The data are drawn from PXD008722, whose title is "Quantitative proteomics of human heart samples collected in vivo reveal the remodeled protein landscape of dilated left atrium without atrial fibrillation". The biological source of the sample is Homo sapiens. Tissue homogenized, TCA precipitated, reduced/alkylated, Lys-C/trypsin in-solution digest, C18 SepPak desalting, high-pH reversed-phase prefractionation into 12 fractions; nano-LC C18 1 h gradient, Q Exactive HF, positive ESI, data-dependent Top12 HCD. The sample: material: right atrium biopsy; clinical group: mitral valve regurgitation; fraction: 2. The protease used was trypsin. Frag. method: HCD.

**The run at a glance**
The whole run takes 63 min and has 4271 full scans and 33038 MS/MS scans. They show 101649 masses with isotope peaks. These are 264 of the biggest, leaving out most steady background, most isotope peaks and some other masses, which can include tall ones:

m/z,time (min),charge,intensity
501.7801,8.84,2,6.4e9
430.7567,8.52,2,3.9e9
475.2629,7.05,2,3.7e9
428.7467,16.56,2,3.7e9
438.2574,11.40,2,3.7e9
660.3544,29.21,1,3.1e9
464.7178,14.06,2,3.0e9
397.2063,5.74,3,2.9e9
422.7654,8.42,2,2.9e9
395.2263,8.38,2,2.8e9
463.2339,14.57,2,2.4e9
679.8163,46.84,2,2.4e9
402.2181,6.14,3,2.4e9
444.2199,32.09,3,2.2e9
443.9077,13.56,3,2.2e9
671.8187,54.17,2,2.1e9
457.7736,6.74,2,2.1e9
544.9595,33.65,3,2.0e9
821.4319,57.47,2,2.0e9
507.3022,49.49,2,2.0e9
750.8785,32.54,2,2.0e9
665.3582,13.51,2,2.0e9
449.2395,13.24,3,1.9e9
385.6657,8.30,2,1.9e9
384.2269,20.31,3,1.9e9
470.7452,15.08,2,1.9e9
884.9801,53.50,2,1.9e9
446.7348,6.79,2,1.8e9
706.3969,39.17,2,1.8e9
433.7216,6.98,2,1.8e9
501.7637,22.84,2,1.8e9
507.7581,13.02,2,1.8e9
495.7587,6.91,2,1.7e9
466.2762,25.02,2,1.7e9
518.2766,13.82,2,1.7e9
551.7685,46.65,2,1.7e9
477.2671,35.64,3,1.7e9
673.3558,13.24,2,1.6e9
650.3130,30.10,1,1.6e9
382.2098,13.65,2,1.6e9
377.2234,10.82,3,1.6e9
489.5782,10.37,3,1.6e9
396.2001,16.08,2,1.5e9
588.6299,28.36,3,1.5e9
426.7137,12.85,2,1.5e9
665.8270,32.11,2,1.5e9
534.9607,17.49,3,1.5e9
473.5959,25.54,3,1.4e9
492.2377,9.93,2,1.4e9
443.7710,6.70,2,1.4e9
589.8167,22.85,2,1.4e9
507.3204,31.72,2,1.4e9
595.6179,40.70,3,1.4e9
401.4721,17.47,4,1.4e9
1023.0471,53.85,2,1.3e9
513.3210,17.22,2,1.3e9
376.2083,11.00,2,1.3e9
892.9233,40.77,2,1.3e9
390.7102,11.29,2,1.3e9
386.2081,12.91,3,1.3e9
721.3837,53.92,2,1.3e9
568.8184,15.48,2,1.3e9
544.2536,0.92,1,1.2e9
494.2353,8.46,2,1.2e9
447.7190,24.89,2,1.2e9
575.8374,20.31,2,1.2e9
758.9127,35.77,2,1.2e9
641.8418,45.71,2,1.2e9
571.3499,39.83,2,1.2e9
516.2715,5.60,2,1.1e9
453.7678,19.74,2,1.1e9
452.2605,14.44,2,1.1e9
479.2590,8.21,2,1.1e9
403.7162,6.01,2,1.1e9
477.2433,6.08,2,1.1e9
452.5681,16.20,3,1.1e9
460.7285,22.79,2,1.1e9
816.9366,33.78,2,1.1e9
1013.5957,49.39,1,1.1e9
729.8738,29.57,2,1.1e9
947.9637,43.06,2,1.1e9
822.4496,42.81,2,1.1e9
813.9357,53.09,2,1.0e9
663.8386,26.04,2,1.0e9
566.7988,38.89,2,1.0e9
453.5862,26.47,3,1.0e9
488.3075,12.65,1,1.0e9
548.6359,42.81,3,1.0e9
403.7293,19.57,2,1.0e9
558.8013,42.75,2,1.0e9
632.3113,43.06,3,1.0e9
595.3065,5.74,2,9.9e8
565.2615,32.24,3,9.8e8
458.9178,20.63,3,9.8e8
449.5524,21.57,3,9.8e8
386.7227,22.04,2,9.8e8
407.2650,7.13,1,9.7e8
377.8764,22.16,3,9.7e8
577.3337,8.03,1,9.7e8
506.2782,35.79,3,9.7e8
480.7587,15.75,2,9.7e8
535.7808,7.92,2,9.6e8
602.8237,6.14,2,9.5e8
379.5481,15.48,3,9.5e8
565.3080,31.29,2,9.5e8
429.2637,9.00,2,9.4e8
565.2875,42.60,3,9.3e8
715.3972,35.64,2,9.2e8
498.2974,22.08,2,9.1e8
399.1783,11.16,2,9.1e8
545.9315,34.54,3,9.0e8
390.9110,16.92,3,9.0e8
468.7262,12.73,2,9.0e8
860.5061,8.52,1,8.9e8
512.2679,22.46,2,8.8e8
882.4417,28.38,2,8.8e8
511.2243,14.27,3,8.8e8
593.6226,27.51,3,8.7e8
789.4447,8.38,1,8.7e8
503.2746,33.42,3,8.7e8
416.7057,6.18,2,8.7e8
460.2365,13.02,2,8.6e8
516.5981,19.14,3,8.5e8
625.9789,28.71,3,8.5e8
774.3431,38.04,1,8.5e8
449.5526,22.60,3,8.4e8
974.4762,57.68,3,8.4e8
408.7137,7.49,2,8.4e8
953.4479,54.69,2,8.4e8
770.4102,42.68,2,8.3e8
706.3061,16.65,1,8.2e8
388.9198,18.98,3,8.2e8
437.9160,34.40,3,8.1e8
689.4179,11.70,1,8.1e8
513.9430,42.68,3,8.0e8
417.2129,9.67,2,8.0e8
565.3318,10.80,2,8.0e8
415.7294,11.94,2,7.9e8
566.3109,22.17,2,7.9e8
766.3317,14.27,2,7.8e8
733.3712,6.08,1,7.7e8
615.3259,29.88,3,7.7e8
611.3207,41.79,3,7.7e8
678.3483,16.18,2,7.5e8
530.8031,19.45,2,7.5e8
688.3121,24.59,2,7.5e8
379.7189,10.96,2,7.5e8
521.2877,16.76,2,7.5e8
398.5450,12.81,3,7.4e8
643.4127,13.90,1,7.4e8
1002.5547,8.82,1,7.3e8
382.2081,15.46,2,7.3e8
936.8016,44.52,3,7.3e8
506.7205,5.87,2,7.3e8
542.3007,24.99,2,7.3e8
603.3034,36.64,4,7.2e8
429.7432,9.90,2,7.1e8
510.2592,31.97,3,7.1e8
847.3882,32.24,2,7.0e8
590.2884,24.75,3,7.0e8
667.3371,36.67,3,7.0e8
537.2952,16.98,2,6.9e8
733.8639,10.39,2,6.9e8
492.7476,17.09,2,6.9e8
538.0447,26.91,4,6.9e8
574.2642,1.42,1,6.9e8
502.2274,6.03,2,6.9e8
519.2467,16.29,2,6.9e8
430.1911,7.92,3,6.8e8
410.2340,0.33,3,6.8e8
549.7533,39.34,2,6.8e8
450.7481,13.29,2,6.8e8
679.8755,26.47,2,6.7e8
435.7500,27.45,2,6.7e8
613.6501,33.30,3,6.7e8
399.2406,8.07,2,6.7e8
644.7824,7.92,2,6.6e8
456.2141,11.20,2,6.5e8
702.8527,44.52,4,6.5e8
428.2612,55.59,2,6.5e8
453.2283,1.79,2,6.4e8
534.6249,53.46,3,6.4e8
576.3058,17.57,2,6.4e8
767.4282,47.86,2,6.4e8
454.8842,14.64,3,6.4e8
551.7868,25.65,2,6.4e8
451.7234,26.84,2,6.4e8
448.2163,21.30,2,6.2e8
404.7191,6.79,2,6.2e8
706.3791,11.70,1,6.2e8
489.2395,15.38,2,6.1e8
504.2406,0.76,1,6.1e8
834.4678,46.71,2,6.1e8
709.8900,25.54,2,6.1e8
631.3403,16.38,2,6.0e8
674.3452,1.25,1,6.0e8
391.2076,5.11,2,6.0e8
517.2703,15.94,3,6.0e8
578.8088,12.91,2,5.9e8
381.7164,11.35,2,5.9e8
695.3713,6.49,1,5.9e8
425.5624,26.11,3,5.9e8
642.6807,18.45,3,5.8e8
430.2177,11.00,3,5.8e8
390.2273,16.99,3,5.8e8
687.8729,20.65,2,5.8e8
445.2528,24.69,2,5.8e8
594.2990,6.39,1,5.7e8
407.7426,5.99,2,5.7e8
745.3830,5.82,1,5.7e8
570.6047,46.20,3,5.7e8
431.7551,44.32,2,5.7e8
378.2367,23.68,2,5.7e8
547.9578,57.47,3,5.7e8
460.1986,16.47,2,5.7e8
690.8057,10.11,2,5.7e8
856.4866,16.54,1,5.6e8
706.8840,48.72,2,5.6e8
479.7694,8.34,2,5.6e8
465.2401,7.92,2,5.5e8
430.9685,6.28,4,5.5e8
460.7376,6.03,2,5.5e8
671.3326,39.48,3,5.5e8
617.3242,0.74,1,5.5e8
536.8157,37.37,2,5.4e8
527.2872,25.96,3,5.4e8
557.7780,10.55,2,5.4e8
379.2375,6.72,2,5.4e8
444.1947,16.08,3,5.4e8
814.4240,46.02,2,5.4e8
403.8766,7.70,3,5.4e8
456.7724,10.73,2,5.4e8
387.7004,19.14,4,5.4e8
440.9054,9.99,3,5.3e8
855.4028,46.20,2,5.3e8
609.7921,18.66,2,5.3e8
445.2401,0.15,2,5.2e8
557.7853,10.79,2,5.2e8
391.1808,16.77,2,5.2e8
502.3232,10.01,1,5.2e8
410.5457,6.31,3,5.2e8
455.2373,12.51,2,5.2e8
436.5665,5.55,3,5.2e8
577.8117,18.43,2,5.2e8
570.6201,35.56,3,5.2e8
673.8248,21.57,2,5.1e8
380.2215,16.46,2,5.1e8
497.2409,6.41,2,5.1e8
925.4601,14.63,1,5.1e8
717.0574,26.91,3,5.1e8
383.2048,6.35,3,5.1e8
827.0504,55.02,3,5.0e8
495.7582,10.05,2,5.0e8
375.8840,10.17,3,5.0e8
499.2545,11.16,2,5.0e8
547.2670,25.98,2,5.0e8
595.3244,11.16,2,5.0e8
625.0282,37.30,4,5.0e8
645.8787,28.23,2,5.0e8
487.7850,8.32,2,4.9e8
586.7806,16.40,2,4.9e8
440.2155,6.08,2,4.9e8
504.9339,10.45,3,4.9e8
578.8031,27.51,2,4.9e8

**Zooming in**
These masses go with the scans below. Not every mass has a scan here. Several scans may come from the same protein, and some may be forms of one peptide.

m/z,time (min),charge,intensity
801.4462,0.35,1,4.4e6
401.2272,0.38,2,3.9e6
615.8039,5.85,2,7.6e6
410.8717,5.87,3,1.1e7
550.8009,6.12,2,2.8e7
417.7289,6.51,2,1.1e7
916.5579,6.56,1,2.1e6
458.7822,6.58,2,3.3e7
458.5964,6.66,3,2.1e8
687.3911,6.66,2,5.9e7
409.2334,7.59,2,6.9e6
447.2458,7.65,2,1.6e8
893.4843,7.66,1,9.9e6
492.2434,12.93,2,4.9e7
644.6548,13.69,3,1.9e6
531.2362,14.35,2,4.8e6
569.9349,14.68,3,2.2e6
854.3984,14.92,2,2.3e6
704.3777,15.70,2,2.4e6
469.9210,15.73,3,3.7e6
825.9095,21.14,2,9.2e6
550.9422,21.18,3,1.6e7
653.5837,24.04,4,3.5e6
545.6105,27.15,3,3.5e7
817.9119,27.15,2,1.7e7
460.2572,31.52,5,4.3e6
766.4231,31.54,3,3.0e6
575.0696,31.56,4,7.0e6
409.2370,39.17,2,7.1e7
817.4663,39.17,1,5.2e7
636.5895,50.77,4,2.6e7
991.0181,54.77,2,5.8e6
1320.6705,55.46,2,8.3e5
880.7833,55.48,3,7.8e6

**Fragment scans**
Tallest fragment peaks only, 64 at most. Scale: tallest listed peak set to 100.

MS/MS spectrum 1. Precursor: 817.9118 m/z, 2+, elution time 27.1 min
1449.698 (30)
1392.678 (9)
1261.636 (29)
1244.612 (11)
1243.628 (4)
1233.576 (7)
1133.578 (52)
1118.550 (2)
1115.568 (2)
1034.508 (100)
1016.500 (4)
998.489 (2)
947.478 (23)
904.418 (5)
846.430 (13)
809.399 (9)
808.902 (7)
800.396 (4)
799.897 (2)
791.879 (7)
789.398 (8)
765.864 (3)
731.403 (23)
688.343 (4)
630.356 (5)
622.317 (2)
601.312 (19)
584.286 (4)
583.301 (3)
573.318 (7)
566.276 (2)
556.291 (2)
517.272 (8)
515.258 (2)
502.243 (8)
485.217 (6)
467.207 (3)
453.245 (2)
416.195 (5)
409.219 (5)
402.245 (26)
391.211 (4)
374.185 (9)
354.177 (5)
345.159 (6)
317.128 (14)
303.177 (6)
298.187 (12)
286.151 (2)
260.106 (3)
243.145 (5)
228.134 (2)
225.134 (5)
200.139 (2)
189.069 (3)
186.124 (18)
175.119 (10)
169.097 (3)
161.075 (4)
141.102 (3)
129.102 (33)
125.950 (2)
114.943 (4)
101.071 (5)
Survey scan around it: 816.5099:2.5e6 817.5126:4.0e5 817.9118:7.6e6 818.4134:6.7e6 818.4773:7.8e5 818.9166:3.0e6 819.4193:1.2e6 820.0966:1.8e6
Peak identities:
  101.071 imm(Q)
  161.075 GM-CO internal
  169.097 b2-NH3
  175.119 y1
  186.124 b2
  189.069 GM internal
  200.139 QV-CO internal
  225.134 b3-H2O
  228.134 QV internal
  243.145 b3
  260.106 MQ internal
  286.151 y2-NH3
  303.177 y2
  317.128 GMQ internal
  374.185 b4
  402.245 y3
  416.195 GMQV internal
  485.217 b5-NH3
  502.243 b5
  517.272 y4
  573.318 a6
  583.301 b6-H2O
  584.286 b6-NH3
  601.312 b6
  622.317 y11-H2O 2+
  630.356 y5
  688.343 b7
  731.403 y6
  789.398 b8
  808.902 p-H2O 2+
  809.399 p-NH3 2+
  846.430 y7
  904.418 b9
  947.478 y8
  1016.500 y9-H2O
  1034.508 y9
  1115.568 y10-H2O
  1118.550 b11
  1133.578 y10
  1233.576 b12
  1243.628 y11-H2O
  1244.612 y11-NH3
  1261.636 y11
  1392.678 y12
  1449.698 y13
What it could be:
- GKGMQVSTDTLDVQR 99%
From: Nebulette (NEBL, O76041)

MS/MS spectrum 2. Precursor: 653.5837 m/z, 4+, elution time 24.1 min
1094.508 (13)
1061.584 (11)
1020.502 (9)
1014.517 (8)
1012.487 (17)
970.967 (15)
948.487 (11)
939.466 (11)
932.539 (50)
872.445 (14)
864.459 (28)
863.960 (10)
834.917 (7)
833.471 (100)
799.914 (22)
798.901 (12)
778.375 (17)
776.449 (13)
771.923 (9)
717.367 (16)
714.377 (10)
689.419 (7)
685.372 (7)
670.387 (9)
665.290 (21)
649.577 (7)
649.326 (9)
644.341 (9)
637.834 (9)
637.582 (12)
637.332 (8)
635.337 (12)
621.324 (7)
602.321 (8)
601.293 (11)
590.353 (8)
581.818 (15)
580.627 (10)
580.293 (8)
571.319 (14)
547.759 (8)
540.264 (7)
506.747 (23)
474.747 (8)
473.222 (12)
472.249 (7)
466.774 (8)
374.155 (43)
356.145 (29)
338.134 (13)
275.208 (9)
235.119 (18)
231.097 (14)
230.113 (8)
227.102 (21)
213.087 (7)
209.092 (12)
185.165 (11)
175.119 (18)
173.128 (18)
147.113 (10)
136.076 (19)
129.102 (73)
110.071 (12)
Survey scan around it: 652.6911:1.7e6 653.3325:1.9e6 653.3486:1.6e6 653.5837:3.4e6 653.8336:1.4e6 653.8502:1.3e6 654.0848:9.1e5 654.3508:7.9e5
Peak identities:
  110.071 imm(H)
  136.076 imm(Y)
  175.119 y1
  472.249 b4
  474.747 y8-CH4SO 2+
  506.747 y8 2+
  571.319 b5
  580.293 y15 3+
  580.627 y15 3+ iso1
  601.293 y5-CH4SO
  637.332 p-CH4SO 4+
  637.582 p-CH4SO 4+ iso1
  637.834 p-CH4SO 4+ iso2
  644.341 b12-H2O 2+
  665.290 y5
  670.387 b6
  685.372 y12-CH4SO 2+
  714.377 y6-CH4SO
  717.367 y12 2+
  778.375 y6
  798.901 y13 2+
  799.914 b15 2+
  872.445 b8
  948.487 y8-CH4SO
  970.967 y17 2+
  1012.487 y8
  1014.517 b10
  1020.502 y18 2+
What it could be:
- KNTQVVSDAAYKGVHPHIVEM[Oxidation]DR with an M+1 precursor 90%
From: Nebulette (NEBL, O76041)

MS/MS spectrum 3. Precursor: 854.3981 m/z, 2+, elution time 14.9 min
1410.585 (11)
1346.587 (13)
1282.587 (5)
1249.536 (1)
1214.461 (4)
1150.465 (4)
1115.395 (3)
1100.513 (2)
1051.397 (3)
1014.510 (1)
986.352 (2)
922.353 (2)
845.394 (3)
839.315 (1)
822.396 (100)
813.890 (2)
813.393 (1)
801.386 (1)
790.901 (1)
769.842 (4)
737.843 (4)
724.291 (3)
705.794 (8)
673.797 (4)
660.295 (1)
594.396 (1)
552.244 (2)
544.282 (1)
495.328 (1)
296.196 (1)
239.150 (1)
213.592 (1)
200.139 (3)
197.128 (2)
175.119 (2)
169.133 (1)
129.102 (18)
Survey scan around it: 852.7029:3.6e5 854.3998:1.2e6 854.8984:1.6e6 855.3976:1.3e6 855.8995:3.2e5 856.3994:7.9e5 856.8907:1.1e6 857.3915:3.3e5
Peak identities:
  175.119 y1
  239.150 b2-NH3
  544.282 y5-CH4SO
  801.386 y8-CH4SO
  822.396 p-CH4SO 2+
  845.394 p-H2O 2+
  1100.513 b12
  1249.536 y13-NH3
What it could be:
- VREGGAAMAAGESM[Oxidation]AQR 55%
- VREGGAAM[Oxidation]AAGESMAQR 5%
- anything else 40%
From: Oligoribonuclease, mitochondrial (REXO2, Q9Y3B8), if the peptide is right

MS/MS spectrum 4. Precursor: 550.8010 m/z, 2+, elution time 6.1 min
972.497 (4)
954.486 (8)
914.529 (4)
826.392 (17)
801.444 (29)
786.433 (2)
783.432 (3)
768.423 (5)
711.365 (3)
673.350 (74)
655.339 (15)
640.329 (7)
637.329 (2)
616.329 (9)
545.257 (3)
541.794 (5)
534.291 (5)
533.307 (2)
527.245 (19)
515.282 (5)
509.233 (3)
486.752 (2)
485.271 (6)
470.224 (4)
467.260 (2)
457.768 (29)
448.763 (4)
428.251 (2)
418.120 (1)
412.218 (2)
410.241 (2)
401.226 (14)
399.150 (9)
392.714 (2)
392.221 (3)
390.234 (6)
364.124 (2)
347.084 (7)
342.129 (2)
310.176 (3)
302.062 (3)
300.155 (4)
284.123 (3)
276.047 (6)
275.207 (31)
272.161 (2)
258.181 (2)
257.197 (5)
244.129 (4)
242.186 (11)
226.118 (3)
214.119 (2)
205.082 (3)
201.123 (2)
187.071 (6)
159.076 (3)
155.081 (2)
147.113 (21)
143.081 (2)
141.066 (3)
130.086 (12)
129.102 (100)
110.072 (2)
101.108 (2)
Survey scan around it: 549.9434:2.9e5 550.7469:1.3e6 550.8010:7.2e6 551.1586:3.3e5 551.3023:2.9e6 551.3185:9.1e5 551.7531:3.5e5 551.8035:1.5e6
Peak identities:
  101.108 imm(K)
  129.102 y1-H2O
  130.086 y1-NH3
  147.113 y1
  155.081 GP internal
  159.076 a2
  187.071 b2
  242.186 IK internal
  244.129 DK internal
  257.197 y2-H2O
  258.181 y2-NH3
  272.161 a3
  275.207 y2
  284.123 GPE internal
  300.155 b3
  342.129 PED internal
  390.234 y3
  392.221 y7-H2O 2+
  392.714 y7-NH3 2+
  399.150 GPED internal
  401.226 y7 2+
  410.241 b4-H2O
  412.218 KGPE internal
  428.251 b4
  448.763 y8-H2O 2+
  457.768 y8 2+
  467.260 b5-H2O
  470.224 PEDK internal
  485.271 b5
  515.282 y9 2+
  541.794 p-H2O 2+
  616.329 y5
  655.339 y6-H2O
  673.350 y6
  711.365 b7
  783.432 y7-H2O
  801.444 y7
  826.392 b8
  914.529 y8
  954.486 b9
What it could be:
- ADIKGPEDKK 99%
From: ATP synthase F(1) complex subunit gamma, mitochondrial (ATP5F1C, P36542)

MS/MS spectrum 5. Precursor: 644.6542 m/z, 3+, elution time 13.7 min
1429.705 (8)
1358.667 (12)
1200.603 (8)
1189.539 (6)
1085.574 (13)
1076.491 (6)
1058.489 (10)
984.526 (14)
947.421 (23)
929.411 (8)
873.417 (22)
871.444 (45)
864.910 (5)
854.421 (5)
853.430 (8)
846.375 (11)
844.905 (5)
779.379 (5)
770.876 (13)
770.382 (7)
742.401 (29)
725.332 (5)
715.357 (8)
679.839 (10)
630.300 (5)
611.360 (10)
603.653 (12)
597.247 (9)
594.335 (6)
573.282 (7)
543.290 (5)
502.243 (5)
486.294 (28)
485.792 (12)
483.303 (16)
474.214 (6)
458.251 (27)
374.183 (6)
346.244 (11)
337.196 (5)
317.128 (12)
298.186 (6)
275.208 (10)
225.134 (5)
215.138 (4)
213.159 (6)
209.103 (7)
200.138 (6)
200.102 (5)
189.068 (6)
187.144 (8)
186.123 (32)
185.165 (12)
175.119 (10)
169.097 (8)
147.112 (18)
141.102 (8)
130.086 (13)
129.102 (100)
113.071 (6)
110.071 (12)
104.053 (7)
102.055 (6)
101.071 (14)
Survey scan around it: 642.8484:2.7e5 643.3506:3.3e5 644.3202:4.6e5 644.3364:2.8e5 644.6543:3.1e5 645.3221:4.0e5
Peak identities:
  101.071 imm(Q)
  102.055 imm(E)
  104.053 imm(M)
  110.071 imm(H)
  113.071 b3-H2O 2+
  129.102 y1-H2O
  130.086 y1-NH3
  147.112 y1
  169.097 b2-NH3
  186.123 b2
  187.144 TL-CO internal
  189.068 GM internal
  200.102 QA internal
  200.138 AK internal
  209.103 HA internal
  215.138 TL internal
  225.134 b3-H2O
  275.208 y2
  317.128 GMQ internal
  337.196 HAK internal
  346.244 y3
  374.183 b4
  474.214 b10 2+
  483.303 y4
  502.243 b5
  543.290 y9 2+
  573.282 b6
  594.335 y5-NH3
  611.360 y5
  630.300 b7
  679.839 y12 2+
  715.357 y13 2+
  742.401 y6
  770.382 y14-H2O 2+
  770.876 y14-NH3 2+
  779.379 y14 2+
  844.905 y15 2+
  846.375 b9
  853.430 y7-H2O
  854.421 y7-NH3
  864.910 y16-NH3 2+
  871.444 y7
  873.417 y16 2+
  929.411 b10-H2O
  947.421 b10
  984.526 y8
  1085.574 y9
  1189.539 b12
  1200.603 y10
  1358.667 y12
  1429.705 y13
What it could be:
- GKGMQAGTDTLEMQHAKK with an M+1 precursor 99%
From: Nebulette (NEBL, O76041)

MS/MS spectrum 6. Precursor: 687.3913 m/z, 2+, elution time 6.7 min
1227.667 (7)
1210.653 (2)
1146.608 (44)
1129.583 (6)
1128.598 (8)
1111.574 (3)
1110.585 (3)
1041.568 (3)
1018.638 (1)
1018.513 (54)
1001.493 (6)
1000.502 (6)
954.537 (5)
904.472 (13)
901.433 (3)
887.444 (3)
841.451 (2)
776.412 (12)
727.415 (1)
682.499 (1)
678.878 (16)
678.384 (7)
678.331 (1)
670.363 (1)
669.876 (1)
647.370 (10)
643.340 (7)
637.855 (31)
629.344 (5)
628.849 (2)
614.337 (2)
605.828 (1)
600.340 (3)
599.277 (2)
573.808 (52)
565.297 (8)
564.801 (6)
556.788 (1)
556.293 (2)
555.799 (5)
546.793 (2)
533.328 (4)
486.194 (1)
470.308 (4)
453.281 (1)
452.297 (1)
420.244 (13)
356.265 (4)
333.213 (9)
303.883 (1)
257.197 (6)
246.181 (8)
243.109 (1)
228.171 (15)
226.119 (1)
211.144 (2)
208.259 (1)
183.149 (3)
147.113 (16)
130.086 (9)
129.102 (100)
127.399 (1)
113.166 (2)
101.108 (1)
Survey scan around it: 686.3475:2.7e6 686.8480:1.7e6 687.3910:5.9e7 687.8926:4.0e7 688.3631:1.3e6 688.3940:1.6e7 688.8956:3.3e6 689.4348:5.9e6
Peak identities:
  101.108 imm(K)
  129.102 y1-H2O
  130.086 y1-NH3
  147.113 y1
  211.144 b2-NH3
  228.171 b2
  243.109 NQ internal
  246.181 y2
  257.197 KK internal
  333.213 y3
  356.265 b3
  420.244 y4
  452.297 b4-H2O
  453.281 b4-NH3
  470.308 b4
  486.194 NQEN internal
  533.328 y5
  555.799 b10-H2O 2+
  556.293 b10-NH3 2+
  564.801 b10 2+
  565.297 y10-NH3 2+
  573.808 y10 2+
  605.828 b11-NH3 2+
  614.337 b11 2+
  628.849 y11-H2O 2+
  629.344 y11-NH3 2+
  637.855 y11 2+
  647.370 y6
  678.384 p-H2O 2+
  678.878 p-NH3 2+
  727.415 b6
  776.412 y7
  841.451 b7
  887.444 y8-NH3
  904.472 y8
  954.537 b8
  1000.502 y9-H2O
  1001.493 y9-NH3
  1018.513 y9
  1041.568 b9
  1110.585 b10-H2O
  1111.574 b10-NH3
  1128.598 b10
  1129.583 y10-NH3
  1146.608 y10
  1227.667 b11
What it could be:
- VKKNQENISSVK 99%
From: Nebulette (NEBL, O76041)

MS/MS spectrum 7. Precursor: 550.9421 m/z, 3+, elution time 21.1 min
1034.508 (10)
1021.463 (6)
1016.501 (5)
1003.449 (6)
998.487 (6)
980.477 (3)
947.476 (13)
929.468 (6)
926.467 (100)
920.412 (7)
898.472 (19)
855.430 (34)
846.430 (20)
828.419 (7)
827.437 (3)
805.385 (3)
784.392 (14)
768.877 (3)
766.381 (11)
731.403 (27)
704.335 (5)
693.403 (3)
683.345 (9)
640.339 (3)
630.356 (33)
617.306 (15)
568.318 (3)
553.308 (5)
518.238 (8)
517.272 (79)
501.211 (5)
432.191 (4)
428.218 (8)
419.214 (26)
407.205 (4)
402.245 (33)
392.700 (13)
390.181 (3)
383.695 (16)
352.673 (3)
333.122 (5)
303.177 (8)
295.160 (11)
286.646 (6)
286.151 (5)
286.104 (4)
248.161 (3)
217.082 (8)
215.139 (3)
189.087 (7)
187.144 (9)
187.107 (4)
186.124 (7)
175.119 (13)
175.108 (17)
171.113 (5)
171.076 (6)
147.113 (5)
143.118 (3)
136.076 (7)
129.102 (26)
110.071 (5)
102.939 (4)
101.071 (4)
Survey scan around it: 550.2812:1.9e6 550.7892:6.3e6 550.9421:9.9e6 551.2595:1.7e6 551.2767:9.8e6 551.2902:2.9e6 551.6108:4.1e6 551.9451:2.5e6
Against scan 1, the neutral mass is about 16.00 Da heavier. The peaks in common include that scan's y2, y3, y4, y5, y6, y7, y8 and y9. Moved by the same mass: that scan's b4 to 390.181, b5 to 518.238, b6 to 617.306, b7 to 704.335, b8 to 805.385.
Peak identities:
  101.071 imm(Q)
  171.076 ST-H2O internal
  175.119 y1
  186.124 b2
  187.107 VS internal
  187.144 TL-CO internal
  189.087 ST internal
  215.139 TL internal
  217.082 TD internal
  286.151 y2-NH3
  303.177 y2
  333.122 GM[Oxidation]Q internal
  352.673 b7 2+
  390.181 b4
  402.245 y3
  432.191 GM[Oxidation]QV internal
  501.211 b5-NH3
  517.272 y4
  518.238 b5
  553.308 b6-CH4SO
  617.306 b6
  630.356 y5
  640.339 b7-CH4SO
  704.335 b7
  731.403 y6
  805.385 b8
  828.419 y7-H2O
  846.430 y7
  920.412 b9
  929.468 y8-H2O
  947.476 y8
  1003.449 b10-H2O
  1016.501 y9-H2O
  1021.463 b10
  1034.508 y9
What it could be:
- GKGM[Oxidation]QVSTDTLDVQR 98%
From: Nebulette (NEBL, O76041)

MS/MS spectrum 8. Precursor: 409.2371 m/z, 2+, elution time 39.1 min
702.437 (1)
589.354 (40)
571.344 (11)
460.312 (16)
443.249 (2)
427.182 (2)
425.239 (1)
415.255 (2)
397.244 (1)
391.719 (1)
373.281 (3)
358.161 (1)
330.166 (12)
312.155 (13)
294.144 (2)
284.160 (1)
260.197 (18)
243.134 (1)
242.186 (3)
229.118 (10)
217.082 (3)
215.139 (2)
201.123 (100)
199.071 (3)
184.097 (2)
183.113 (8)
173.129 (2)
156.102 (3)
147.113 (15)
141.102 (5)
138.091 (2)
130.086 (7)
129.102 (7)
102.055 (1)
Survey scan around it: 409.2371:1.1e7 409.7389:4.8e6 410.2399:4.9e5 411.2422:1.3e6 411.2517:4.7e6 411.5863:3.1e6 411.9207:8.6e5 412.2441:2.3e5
Peak identities:
  102.055 imm(E)
  129.102 y1-H2O
  130.086 y1-NH3
  147.113 y1
  199.071 ES-H2O internal
  201.123 a2
  215.139 LE-CO internal
  217.082 ES internal
  229.118 b2
  242.186 y2-H2O
  243.134 LE internal
  260.197 y2
  330.166 a3
  358.161 b3
  373.281 y3
  427.182 b4-H2O
  443.249 LESI internal
  460.312 y4
  571.344 y5-H2O
  589.354 y5
  702.437 y6
What it could be:
- DLESIIK 99%
From: Nebulette (NEBL, O76041)

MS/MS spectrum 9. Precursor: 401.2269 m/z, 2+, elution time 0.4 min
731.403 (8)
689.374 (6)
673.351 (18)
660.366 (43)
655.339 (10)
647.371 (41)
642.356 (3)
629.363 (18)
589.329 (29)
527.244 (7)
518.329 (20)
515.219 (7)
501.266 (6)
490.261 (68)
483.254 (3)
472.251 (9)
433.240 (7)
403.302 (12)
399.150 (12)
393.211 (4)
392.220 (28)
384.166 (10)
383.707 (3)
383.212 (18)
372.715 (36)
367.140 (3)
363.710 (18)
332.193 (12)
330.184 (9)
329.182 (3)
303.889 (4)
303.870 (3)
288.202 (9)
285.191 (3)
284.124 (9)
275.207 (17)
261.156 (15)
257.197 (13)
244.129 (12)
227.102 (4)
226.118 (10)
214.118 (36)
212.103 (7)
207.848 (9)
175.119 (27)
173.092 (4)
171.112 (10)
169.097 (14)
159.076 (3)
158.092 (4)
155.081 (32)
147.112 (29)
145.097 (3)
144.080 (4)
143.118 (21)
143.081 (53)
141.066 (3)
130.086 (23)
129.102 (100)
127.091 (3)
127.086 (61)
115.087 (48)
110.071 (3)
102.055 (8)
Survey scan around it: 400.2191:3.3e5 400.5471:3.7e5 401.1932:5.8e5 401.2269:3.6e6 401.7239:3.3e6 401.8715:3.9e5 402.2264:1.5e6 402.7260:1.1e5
Peak identities:
  102.055 imm(E)
  127.086 a2
  129.102 y1-H2O
  130.086 y1-NH3
  147.112 y1
  155.081 b2
  257.197 y2-H2O
  275.207 y2
  284.124 b3
  363.710 y6-H2O 2+
  372.715 y6 2+
  392.220 p-H2O 2+
  399.150 b4
  403.302 y3
  501.266 EDKK internal
  518.329 y4
  527.244 b5
  629.363 y5-H2O
  647.371 y5
  655.339 b6
What it could be:
- GPEDKKK 99%
From: ATP synthase F(1) complex subunit gamma, mitochondrial (ATP5F1C, P36542)
Probable co-eluting peptide: AAAVGTANK, 2+, precursor 401.72. Ions: b2 143.081, b3 214.118, y2 261.156, y3 332.193, y4 433.240, y5 490.261, y6 589.329, y7 660.366, y8 731.403

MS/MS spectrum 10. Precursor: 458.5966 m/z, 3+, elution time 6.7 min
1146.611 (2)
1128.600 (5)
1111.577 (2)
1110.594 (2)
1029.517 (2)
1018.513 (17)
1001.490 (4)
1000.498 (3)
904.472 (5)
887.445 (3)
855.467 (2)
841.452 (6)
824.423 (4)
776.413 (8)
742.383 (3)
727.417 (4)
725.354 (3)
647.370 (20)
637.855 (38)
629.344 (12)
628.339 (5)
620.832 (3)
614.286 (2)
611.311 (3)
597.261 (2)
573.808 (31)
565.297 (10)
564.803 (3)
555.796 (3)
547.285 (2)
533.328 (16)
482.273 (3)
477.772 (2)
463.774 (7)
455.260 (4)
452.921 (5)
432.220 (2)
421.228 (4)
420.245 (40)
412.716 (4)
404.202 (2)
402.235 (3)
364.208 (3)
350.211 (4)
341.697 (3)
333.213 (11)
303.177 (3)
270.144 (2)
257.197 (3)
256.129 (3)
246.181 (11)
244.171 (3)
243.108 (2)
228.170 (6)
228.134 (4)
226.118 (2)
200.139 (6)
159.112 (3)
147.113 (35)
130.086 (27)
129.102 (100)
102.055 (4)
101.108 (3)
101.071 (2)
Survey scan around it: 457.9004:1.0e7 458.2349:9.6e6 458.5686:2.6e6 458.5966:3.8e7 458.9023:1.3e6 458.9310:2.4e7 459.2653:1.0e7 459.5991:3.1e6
Same neutral mass as scan 6, at another charge and at about the same time. The peaks in common include that scan's y5, y6, y7, y8, y9, y10, y10 2+ and y11 2+.
Peak identities:
  101.071 imm(Q)
  101.108 imm(K)
  102.055 imm(E)
  129.102 y1-H2O
  130.086 y1-NH3
  147.113 y1
  200.139 NI-CO internal
  228.134 NI internal
  228.170 b2
  243.108 NQ internal
  246.181 y2
  257.197 KK internal
  333.213 y3
  364.208 b6 2+
  402.235 y4-H2O
  412.716 b7-NH3 2+
  420.245 y4
  421.228 b7 2+
  452.921 p-NH3 3+
  477.772 b8 2+
  533.328 y5
  555.796 b10-H2O 2+
  564.803 b10 2+
  565.297 y10-NH3 2+
  573.808 y10 2+
  629.344 y11-NH3 2+
  637.855 y11 2+
  647.370 y6
  776.413 y7
  824.423 b7-NH3
  841.452 b7
  887.445 y8-NH3
  904.472 y8
  1000.498 y9-H2O
  1001.490 y9-NH3
  1018.513 y9
  1110.594 b10-H2O
  1111.577 b10-NH3
  1128.600 b10
  1146.611 y10
What it could be:
- VKKNQENISSVK 99%
From: Nebulette (NEBL, O76041)

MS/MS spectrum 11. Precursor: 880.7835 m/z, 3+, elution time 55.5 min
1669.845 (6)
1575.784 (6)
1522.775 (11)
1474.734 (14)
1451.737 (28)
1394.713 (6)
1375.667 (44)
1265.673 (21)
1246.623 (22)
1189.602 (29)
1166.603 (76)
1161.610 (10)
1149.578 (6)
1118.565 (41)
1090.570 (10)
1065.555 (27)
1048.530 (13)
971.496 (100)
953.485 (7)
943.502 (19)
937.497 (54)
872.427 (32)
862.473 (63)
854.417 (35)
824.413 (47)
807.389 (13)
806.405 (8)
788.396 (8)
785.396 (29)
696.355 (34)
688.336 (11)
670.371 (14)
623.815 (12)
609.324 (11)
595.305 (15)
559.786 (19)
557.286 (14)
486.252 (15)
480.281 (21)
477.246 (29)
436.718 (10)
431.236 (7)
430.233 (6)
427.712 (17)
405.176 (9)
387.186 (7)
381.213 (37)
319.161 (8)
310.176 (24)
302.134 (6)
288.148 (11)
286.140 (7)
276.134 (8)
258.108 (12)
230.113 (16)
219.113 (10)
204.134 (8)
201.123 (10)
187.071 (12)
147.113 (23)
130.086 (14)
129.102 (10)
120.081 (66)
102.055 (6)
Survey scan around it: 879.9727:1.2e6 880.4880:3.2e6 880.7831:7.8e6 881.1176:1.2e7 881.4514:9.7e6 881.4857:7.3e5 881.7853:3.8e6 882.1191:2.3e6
Peak identities:
  102.055 imm(E)
  120.081 imm(F)
  129.102 y1-H2O
  130.086 y1-NH3
  147.113 y1
  187.071 GE internal
  201.123 VT internal
  219.113 FA internal
  230.113 TQ internal
  258.108 AGE internal
  276.134 FAG internal
  286.140 GEV internal
  288.148 b2
  302.134 DSV internal
  310.176 y2
  381.213 y3
  387.186 GEVT internal
  405.176 FAGE internal
  427.712 b8-H2O 2+
  436.718 b8 2+
  477.246 b9-H2O 2+
  480.281 y4
  486.252 b9 2+
  557.286 b5
  559.786 b10 2+
  595.305 b11 2+
  609.324 y5
  623.815 b12 2+
  670.371 b6
  688.336 b13 2+
  696.355 y6
  785.396 b7
  788.396 b15 2+
  806.405 y7-H2O
  807.389 y7-NH3
  824.413 y7
  854.417 b8-H2O
  872.427 b8
  937.497 y8
  943.502 a9
  953.485 b9-H2O
  971.496 b9
  1048.530 y9-NH3
  1065.555 y9
  1090.570 a10
  1118.565 b10
  1149.578 y10-NH3
  1161.610 a11
  1166.603 y10
  1189.602 b11
  1246.623 b12
  1265.673 y11
  1375.667 b13
  1394.713 y12
  1451.737 y13
  1474.734 b14
  1522.775 y14
  1575.784 b15
  1669.845 y15
What it could be:
- RMPATIDSVFAGEVTQLQSEVAYK 99%
From: Nebulette (NEBL, O76041)

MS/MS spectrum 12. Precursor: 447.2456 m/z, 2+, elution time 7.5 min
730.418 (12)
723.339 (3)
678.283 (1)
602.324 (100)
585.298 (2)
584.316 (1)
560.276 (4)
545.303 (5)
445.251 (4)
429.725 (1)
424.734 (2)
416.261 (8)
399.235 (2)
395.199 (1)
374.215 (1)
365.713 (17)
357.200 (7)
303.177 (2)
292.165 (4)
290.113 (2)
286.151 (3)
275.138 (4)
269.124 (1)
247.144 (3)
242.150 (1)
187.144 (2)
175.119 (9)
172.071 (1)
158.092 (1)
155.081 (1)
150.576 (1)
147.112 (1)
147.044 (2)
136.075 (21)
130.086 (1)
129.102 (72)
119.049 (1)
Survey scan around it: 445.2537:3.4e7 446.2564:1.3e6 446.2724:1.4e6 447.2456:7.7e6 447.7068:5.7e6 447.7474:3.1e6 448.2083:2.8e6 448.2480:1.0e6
Peak identities:
  136.075 imm(Y)
  158.092 y1-NH3
  175.119 y1
  242.150 LQ internal
  275.138 b2-NH3
  286.151 y2-NH3
  292.165 b2
  303.177 y2
  357.200 y6-NH3 2+
  365.713 y6 2+
  399.235 y3-NH3
  416.261 y3
  545.303 y4
  584.316 y5-H2O
  585.298 y5-NH3
  602.324 y5
  730.418 y6
What it could be:
- YKGELQR 99%
From: Nebulette (NEBL, O76041)
Probable co-eluting peptide: GNYDAAQR, 2+, precursor 447.71. Ions: b2 172.071, y3 374.215, y4 445.251, y5 560.276, y6 723.339

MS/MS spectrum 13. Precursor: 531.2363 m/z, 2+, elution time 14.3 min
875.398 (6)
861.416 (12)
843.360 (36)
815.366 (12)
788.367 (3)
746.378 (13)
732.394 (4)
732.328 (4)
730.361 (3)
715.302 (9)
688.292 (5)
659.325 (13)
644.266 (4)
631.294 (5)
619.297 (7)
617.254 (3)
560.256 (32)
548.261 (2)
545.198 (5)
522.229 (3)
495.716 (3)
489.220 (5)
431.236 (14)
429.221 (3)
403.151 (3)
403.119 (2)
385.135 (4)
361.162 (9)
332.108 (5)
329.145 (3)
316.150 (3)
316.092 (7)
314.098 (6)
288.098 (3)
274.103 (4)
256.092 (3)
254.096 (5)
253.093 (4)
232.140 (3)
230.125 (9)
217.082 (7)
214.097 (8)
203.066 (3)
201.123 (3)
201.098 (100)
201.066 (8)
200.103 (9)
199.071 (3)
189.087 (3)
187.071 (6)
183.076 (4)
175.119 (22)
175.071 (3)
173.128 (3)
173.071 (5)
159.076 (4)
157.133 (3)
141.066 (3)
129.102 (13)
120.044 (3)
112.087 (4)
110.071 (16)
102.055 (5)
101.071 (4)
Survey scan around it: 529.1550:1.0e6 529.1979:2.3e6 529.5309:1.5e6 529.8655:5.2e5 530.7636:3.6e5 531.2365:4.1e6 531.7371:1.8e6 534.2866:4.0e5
Peak identities: nothing assigned
What it could be: unknown

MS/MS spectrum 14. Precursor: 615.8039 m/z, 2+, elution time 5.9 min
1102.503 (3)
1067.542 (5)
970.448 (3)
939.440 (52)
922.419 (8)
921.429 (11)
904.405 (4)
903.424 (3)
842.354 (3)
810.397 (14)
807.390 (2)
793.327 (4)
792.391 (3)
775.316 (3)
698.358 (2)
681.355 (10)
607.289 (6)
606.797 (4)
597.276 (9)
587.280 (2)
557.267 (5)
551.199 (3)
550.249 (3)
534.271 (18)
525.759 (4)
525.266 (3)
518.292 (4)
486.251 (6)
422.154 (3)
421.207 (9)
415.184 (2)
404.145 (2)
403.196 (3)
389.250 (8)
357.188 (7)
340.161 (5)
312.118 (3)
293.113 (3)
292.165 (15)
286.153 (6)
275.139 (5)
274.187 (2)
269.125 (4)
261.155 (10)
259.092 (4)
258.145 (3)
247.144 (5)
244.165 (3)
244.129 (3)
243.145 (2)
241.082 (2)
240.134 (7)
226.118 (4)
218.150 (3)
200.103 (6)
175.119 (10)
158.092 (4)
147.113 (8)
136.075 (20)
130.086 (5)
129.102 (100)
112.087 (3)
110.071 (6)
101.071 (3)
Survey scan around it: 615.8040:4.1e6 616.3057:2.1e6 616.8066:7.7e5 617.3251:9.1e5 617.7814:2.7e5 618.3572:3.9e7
Peak identities:
  129.102 y1-H2O
  130.086 y1-NH3
  136.075 imm(Y)
  147.113 y1
  240.134 KE-H2O internal
  241.082 EE-H2O internal
  243.145 y2-H2O
  244.129 y2-NH3
  258.145 KE internal
  259.092 EE internal
  261.155 y2
  275.139 b2-NH3
  292.165 b2
  293.113 EY internal
  389.250 y3
  403.196 b3-H2O
  404.145 EEY-H2O internal
  421.207 b3
  422.154 EEY internal
  518.292 y4
  525.266 y8-H2O 2+
  525.759 y8-NH3 2+
  534.271 y8 2+
  550.249 b4
  551.199 EEYE internal
  606.797 p-H2O 2+
  607.289 p-NH3 2+
  681.355 y5
  792.391 y6-H2O
  810.397 y6
  842.354 b6
  921.429 y7-H2O
  922.419 y7-NH3
  939.440 y7
  970.448 b7
  1067.542 y8
What it could be:
- YKEEYEKNK 99%
From: Nebulette (NEBL, O76041)

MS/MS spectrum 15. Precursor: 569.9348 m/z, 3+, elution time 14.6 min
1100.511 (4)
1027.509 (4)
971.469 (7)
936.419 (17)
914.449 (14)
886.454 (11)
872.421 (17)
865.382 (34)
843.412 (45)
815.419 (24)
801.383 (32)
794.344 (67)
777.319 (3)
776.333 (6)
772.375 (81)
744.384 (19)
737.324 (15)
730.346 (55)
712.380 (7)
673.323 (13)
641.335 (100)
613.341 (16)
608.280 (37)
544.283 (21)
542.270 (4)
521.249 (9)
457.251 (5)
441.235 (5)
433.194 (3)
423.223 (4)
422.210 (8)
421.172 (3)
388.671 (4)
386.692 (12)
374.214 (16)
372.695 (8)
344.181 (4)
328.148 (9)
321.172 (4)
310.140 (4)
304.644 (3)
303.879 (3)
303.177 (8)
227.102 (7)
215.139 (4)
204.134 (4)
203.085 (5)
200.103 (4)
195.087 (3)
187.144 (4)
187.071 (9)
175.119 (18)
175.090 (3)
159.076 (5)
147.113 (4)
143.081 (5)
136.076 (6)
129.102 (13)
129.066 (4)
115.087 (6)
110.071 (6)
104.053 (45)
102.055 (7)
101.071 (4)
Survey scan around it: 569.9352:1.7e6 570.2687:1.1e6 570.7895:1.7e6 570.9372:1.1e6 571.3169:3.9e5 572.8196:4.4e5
Peak identities:
  101.071 imm(Q)
  102.055 imm(E)
  104.053 imm(M)
  115.087 AA-CO internal
  129.066 GA internal
  143.081 AA internal
  159.076 EG-CO internal
  175.090 AM-CO internal
  175.119 y1
  187.071 EG internal
  200.103 AQ internal
  203.085 AM internal
  303.177 y2
  304.644 y5 2+
  321.172 b7 2+
  374.214 y3
  386.692 b8 2+
  388.671 y7-H2O 2+
  422.210 b9 2+
  433.194 y8 2+
  457.251 y4-CH4SO
  521.249 y4
  544.283 y5-CH4SO
  608.280 y5
  613.341 a7
  641.335 b7
  673.323 y6-CH4SO
  730.346 y7-CH4SO
  737.324 y6
  744.384 a8
  772.375 b8
  776.333 y7-H2O
  777.319 y7-NH3
  794.344 y7
  801.383 y8-CH4SO
  815.419 a9
  843.412 b9
  865.382 y8
  872.421 y9-CH4SO
  886.454 a10
  914.449 b10
  936.419 y9
  971.469 b11
  1100.511 b12
What it could be:
- VREGGAAMAAGESM[Oxidation]AQR 99%
From: Oligoribonuclease, mitochondrial (REXO2, Q9Y3B8)

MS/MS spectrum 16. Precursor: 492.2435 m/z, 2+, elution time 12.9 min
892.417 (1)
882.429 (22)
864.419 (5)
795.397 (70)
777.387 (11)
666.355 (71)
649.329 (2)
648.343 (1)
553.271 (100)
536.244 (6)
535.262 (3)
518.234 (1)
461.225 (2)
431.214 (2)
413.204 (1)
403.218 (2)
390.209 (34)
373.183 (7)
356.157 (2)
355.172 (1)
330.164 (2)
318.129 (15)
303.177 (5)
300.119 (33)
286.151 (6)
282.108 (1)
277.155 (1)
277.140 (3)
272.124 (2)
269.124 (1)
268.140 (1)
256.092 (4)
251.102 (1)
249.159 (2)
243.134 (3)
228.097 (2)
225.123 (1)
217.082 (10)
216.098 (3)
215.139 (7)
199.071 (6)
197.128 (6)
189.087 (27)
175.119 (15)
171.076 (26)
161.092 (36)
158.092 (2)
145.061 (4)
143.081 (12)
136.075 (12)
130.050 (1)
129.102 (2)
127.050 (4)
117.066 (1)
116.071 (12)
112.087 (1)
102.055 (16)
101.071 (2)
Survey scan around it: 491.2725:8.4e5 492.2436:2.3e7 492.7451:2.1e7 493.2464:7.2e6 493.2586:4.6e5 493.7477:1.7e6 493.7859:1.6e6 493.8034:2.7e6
Peak identities:
  101.071 imm(Q)
  102.055 imm(E)
  112.087 imm(R-NH3)
  136.075 imm(Y)
  158.092 y1-NH3
  161.092 a2
  171.076 b2-H2O
  175.119 y1
  189.087 b2
  199.071 SE-H2O internal
  215.139 EI-CO internal
  216.098 SQ internal
  217.082 SE internal
  225.123 EI-H2O internal
  243.134 EI internal
  249.159 IY-CO internal
  251.102 YS internal
  277.140 y4 2+
  277.155 IY internal
  286.151 y2-NH3
  300.119 b3-H2O
  303.177 y2
  318.129 b3
  330.164 SEI internal
  373.183 y3-NH3
  390.209 y3
  403.218 a4
  413.204 b4-H2O
  431.214 b4
  535.262 y4-H2O
  536.244 y4-NH3
  553.271 y4
  648.343 y5-H2O
  649.329 y5-NH3
  666.355 y5
  777.387 y6-H2O
  795.397 y6
  864.419 y7-H2O
  882.429 y7
What it could be:
- TSEIYSQR 99%
From: Nebulette (NEBL, O76041)

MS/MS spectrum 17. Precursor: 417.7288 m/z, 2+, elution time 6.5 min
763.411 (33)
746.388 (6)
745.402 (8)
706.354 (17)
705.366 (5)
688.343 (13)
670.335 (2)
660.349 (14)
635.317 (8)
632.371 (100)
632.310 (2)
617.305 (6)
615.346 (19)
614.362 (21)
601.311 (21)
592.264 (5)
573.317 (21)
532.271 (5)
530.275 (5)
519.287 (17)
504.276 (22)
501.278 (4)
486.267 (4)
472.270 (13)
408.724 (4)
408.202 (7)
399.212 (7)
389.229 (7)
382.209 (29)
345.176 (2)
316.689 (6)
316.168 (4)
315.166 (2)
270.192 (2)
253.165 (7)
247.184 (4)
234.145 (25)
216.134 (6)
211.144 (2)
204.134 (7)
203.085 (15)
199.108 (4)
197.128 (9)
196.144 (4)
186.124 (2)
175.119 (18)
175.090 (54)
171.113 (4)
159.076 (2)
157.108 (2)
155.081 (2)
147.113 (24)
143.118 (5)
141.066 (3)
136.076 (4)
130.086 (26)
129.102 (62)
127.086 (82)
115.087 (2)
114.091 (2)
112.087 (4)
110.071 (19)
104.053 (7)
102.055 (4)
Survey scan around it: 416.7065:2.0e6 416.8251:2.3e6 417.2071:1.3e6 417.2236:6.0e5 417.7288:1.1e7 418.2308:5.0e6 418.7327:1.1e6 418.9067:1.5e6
Peak identities:
  102.055 imm(E)
  104.053 imm(M)
  112.087 imm(R-NH3)
  129.102 y1-H2O
  130.086 y1-NH3
  147.113 y1
  175.090 a2
  203.085 b2
  216.134 y2-H2O
  234.145 y2
  270.192 LR internal
  316.168 b3
  316.689 y5 2+
  345.176 y3-H2O
  382.209 y6 2+
  408.724 p-H2O 2+
  472.270 b4
  486.267 LRES internal
  501.278 y4-H2O
  519.287 y4
  530.275 MLRE internal
  573.317 a5
  601.311 b5
  614.362 y5-H2O
  615.346 y5-NH3
  632.371 y5
  660.349 a6
  670.335 b6-H2O
  688.343 b6
  745.402 y6-H2O
  746.388 y6-NH3
  763.411 y6
What it could be:
- AMLRESK 99%
From: LYR motif-containing protein 4 (LYRM4, Q9HD34)

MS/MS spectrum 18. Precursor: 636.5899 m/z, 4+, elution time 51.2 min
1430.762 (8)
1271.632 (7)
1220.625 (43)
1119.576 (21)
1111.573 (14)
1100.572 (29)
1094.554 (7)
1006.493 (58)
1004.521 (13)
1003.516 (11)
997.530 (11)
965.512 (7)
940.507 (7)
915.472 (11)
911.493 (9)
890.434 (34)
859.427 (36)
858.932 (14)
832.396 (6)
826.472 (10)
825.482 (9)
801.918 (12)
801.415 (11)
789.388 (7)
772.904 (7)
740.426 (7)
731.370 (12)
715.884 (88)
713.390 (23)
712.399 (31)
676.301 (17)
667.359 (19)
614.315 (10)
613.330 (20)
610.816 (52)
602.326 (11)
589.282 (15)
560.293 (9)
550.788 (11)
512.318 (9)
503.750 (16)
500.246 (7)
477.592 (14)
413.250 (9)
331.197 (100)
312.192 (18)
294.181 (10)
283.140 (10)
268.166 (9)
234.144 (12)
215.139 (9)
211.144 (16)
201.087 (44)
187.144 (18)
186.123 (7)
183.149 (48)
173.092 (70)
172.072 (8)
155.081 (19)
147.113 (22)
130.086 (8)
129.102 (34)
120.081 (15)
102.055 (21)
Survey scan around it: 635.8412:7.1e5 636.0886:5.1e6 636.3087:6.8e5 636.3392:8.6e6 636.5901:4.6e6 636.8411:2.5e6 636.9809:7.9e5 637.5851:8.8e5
Peak identities: nothing assigned
What it could be: no confident match

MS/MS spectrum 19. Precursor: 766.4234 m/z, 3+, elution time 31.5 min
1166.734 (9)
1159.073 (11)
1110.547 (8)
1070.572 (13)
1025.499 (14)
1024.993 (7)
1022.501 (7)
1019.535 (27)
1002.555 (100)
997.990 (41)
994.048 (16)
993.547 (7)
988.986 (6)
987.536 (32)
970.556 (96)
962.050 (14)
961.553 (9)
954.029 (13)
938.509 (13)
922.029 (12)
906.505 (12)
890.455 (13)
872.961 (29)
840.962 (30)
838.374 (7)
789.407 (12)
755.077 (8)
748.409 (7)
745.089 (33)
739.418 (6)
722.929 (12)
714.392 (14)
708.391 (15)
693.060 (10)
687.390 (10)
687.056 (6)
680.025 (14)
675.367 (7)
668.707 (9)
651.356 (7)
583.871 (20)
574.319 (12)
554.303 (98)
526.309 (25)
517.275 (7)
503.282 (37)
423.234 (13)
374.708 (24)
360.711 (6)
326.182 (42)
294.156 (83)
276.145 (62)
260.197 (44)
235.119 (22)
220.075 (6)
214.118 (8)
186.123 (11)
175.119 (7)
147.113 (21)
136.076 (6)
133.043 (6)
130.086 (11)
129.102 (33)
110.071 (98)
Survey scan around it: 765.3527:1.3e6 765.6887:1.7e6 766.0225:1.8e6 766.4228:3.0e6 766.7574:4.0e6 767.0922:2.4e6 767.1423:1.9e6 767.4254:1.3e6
Peak identities:
  110.071 imm(H)
  129.102 a2
  130.086 y1-NH3
  147.113 y1
  260.197 y2
  276.145 b3-H2O
  294.156 b3
  583.871 y10 2+
  668.707 y17 3+
  714.392 y18 3+
  745.089 p-CH4SO 3+
  922.029 y16-CH4SO 2+
  954.029 y16 2+
  970.556 y17-CH4SO 2+
  993.547 y17-H2O 2+
  994.048 y17-NH3 2+
  1002.555 y17 2+
  1019.535 b18 2+
  1166.734 y10
What it could be:
- GVHPHIVEM[Oxidation]DRRPGIIVDLK 90%
From: Nebulette (NEBL, O76041)

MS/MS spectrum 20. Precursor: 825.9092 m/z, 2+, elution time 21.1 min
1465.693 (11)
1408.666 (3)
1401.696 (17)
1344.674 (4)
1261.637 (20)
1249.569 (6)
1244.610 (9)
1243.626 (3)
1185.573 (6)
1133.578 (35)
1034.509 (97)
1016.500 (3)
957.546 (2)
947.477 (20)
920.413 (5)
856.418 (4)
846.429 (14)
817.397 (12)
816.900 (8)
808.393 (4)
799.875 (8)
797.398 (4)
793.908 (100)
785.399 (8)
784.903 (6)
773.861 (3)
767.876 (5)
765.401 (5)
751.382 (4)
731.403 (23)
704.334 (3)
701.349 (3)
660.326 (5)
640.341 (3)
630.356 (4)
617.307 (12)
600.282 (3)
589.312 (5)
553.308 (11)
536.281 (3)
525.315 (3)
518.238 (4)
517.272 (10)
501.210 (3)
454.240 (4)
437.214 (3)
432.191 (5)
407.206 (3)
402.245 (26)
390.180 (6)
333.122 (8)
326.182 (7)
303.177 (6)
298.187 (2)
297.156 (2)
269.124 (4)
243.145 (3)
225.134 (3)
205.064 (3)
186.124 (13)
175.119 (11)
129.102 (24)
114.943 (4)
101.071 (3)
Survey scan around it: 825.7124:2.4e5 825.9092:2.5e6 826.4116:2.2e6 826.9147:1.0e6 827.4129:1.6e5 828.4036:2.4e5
Same neutral mass as scan 7, at another charge and at about the same time. Shared peaks include scan 7's y2, y3, y4, y5, y6, y7, y8 and y9.
Peak identities:
  101.071 imm(Q)
  175.119 y1
  186.124 b2
  205.064 GM[Oxidation] internal
  225.134 b3-H2O
  243.145 b3
  303.177 y2
  326.182 b4-CH4SO
  333.122 GM[Oxidation]Q internal
  390.180 b4
  402.245 y3
  432.191 GM[Oxidation]QV internal
  454.240 b5-CH4SO
  501.210 b5-NH3
  517.272 y4
  518.238 b5
  553.308 b6-CH4SO
  589.312 a6
  600.282 b6-NH3
  617.307 b6
  630.356 y5
  640.341 b7-CH4SO
  704.334 b7
  731.403 y6
  765.401 y14-CH4SO 2+
  793.908 p-CH4SO 2+
  797.398 y14 2+
  816.900 p-H2O 2+
  817.397 p-NH3 2+
  846.429 y7
  856.418 b9-CH4SO
  920.413 b9
  947.477 y8
  1016.500 y9-H2O
  1034.509 y9
  1133.578 y10
  1185.573 b12-CH4SO
  1243.626 y11-H2O
  1244.610 y11-NH3
  1249.569 b12
  1261.637 y11
  1344.674 y12-CH4SO
  1401.696 y13-CH4SO
  1408.666 y12
  1465.693 y13
What it could be:
- GKGM[Oxidation]QVSTDTLDVQR 99%
From: Nebulette (NEBL, O76041)

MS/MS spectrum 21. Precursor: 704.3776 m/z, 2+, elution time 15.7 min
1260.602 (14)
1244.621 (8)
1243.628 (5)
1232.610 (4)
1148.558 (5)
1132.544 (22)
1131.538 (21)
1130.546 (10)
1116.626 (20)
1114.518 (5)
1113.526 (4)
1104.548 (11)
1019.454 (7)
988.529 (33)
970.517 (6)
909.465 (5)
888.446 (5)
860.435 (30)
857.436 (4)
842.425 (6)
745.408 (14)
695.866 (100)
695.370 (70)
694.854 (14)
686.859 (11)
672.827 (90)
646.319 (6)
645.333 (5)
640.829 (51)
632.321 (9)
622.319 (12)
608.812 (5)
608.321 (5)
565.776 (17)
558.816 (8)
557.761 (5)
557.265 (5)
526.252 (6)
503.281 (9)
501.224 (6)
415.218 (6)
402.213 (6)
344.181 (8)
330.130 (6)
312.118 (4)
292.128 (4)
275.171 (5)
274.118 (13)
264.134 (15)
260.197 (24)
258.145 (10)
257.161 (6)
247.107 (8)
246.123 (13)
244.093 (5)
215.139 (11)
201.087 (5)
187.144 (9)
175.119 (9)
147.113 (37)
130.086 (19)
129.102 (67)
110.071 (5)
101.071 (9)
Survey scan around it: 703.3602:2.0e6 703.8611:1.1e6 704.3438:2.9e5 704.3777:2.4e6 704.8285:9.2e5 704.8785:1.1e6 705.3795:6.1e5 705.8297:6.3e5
Peak identities:
  101.071 a1
  129.102 y1-H2O
  130.086 y1-NH3
  147.113 y1
  244.093 EN internal
  260.197 y2
  264.134 a2
  274.118 b2-H2O
  292.128 b2
  402.213 b3-H2O
  503.281 y4
  558.816 y9 2+
  565.776 b9-H2O 2+
  622.319 b10-H2O 2+
  632.321 y5
  645.333 b5-H2O
  646.319 b5-NH3
  695.370 p-H2O 2+
  695.866 p-NH3 2+
  745.408 y6
  842.425 y7-H2O
  860.435 y7
  888.446 b7-NH3
  970.517 y8-H2O
  988.529 y8
  1116.626 y9
  1130.546 b9-H2O
  1131.538 b9-NH3
  1132.544 b9-NH3 iso1
  1148.558 b9
  1243.628 b10-H2O
  1244.621 b10-NH3
What it could be:
- QYKKDLENEIK 99%
From: Nebulette (NEBL, O76041)

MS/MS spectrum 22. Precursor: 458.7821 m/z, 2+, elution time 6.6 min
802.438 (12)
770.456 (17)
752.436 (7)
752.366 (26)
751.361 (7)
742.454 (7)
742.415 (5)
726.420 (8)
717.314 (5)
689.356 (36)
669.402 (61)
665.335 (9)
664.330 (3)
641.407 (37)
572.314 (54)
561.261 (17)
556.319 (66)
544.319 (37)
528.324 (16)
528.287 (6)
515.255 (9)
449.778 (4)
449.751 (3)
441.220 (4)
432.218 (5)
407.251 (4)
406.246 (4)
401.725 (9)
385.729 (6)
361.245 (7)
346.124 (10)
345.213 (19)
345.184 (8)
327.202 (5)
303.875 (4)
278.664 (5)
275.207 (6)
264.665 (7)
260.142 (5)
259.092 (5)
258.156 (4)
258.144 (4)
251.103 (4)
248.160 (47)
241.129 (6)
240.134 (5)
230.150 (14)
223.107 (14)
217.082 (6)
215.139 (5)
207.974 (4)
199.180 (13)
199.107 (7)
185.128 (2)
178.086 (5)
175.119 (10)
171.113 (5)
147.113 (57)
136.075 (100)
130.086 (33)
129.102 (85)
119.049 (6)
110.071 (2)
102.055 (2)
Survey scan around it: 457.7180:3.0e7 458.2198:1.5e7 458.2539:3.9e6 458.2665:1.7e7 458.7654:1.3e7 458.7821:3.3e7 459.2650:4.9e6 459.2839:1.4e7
Peak identities:
  129.102 y1-H2O
  130.086 y1-NH3
  147.113 y1
  230.150 y2-H2O
  241.129 b2-NH3
  248.160 y2
  258.156 b2
  278.664 b5 2+
  361.245 y3
  385.729 b7 2+
  449.778 p-H2O 2+
  528.324 a5
  556.319 b5
  641.407 a6
  669.402 b6
  742.454 a7
  752.436 b7-H2O
  770.456 b7
What it could be:
- TRQAVITK 95%
From: ATP synthase F(1) complex subunit gamma, mitochondrial (ATP5F1C, P36542)

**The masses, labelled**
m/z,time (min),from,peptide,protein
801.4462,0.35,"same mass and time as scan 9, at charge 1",GPEDKKK,ATP5F1C
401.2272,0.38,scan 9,GPEDKKK,ATP5F1C
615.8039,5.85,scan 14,YKEEYEKNK,NEBL
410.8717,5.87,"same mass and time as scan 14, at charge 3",YKEEYEKNK,NEBL
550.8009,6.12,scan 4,ADIKGPEDKK,ATP5F1C
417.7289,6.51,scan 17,AMLRESK,LYRM4
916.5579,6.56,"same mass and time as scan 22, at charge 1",TRQAVITK,ATP5F1C
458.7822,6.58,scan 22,TRQAVITK,ATP5F1C
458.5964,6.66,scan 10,VKKNQENISSVK,NEBL
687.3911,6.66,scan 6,VKKNQENISSVK,NEBL
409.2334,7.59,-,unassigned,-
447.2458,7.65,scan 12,YKGELQR,NEBL
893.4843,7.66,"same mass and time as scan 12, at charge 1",YKGELQR,NEBL
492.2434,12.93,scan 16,TSEIYSQR,NEBL
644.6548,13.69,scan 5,GKGMQAGTDTLEMQHAKK with an M+1 precursor,NEBL
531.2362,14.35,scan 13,unassigned,-
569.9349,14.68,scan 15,VREGGAAMAAGESM[Oxidation]AQR,REXO2
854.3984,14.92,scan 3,VREGGAAMAAGESM[Oxidation]AQR (uncertain),"REXO2, if the peptide is right"
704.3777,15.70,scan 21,QYKKDLENEIK,NEBL
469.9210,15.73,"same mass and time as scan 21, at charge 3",QYKKDLENEIK,NEBL
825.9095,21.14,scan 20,GKGM[Oxidation]QVSTDTLDVQR,NEBL
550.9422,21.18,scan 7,GKGM[Oxidation]QVSTDTLDVQR,NEBL
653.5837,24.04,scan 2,KNTQVVSDAAYKGVHPHIVEM[Oxidation]DR with an M+1 precursor,NEBL
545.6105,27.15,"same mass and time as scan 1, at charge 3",GKGMQVSTDTLDVQR,NEBL
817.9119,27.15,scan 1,GKGMQVSTDTLDVQR,NEBL
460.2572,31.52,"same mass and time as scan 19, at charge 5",GVHPHIVEM[Oxidation]DRRPGIIVDLK,NEBL
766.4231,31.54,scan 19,GVHPHIVEM[Oxidation]DRRPGIIVDLK,NEBL
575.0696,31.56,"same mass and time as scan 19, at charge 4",GVHPHIVEM[Oxidation]DRRPGIIVDLK,NEBL
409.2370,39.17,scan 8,DLESIIK,NEBL
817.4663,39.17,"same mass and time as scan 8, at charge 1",DLESIIK,NEBL
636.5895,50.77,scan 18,unassigned,-
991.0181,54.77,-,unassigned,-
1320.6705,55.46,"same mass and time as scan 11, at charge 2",RMPATIDSVFAGEVTQLQSEVAYK,NEBL
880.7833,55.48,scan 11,RMPATIDSVFAGEVTQLQSEVAYK,NEBL

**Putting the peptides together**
- Scans 1, 2, 5, 6, 7, 8, 10, 11, 12, 14, 16, 19, 20 and 21: 11 peptides of Nebulette (NEBL, O76041). These scans cover residues 104-127, 339-347, 452-476, 496-510, 522-532, 551-558, 688-694, 738-749 and 811-842 of its 1014 residues.
- Scans 4, 9 and 22: 3 peptides of ATP synthase F(1) complex subunit gamma, mitochondrial (ATP5F1C, P36542). These scans cover residues 80-90 and 278-285 of its 298 residues.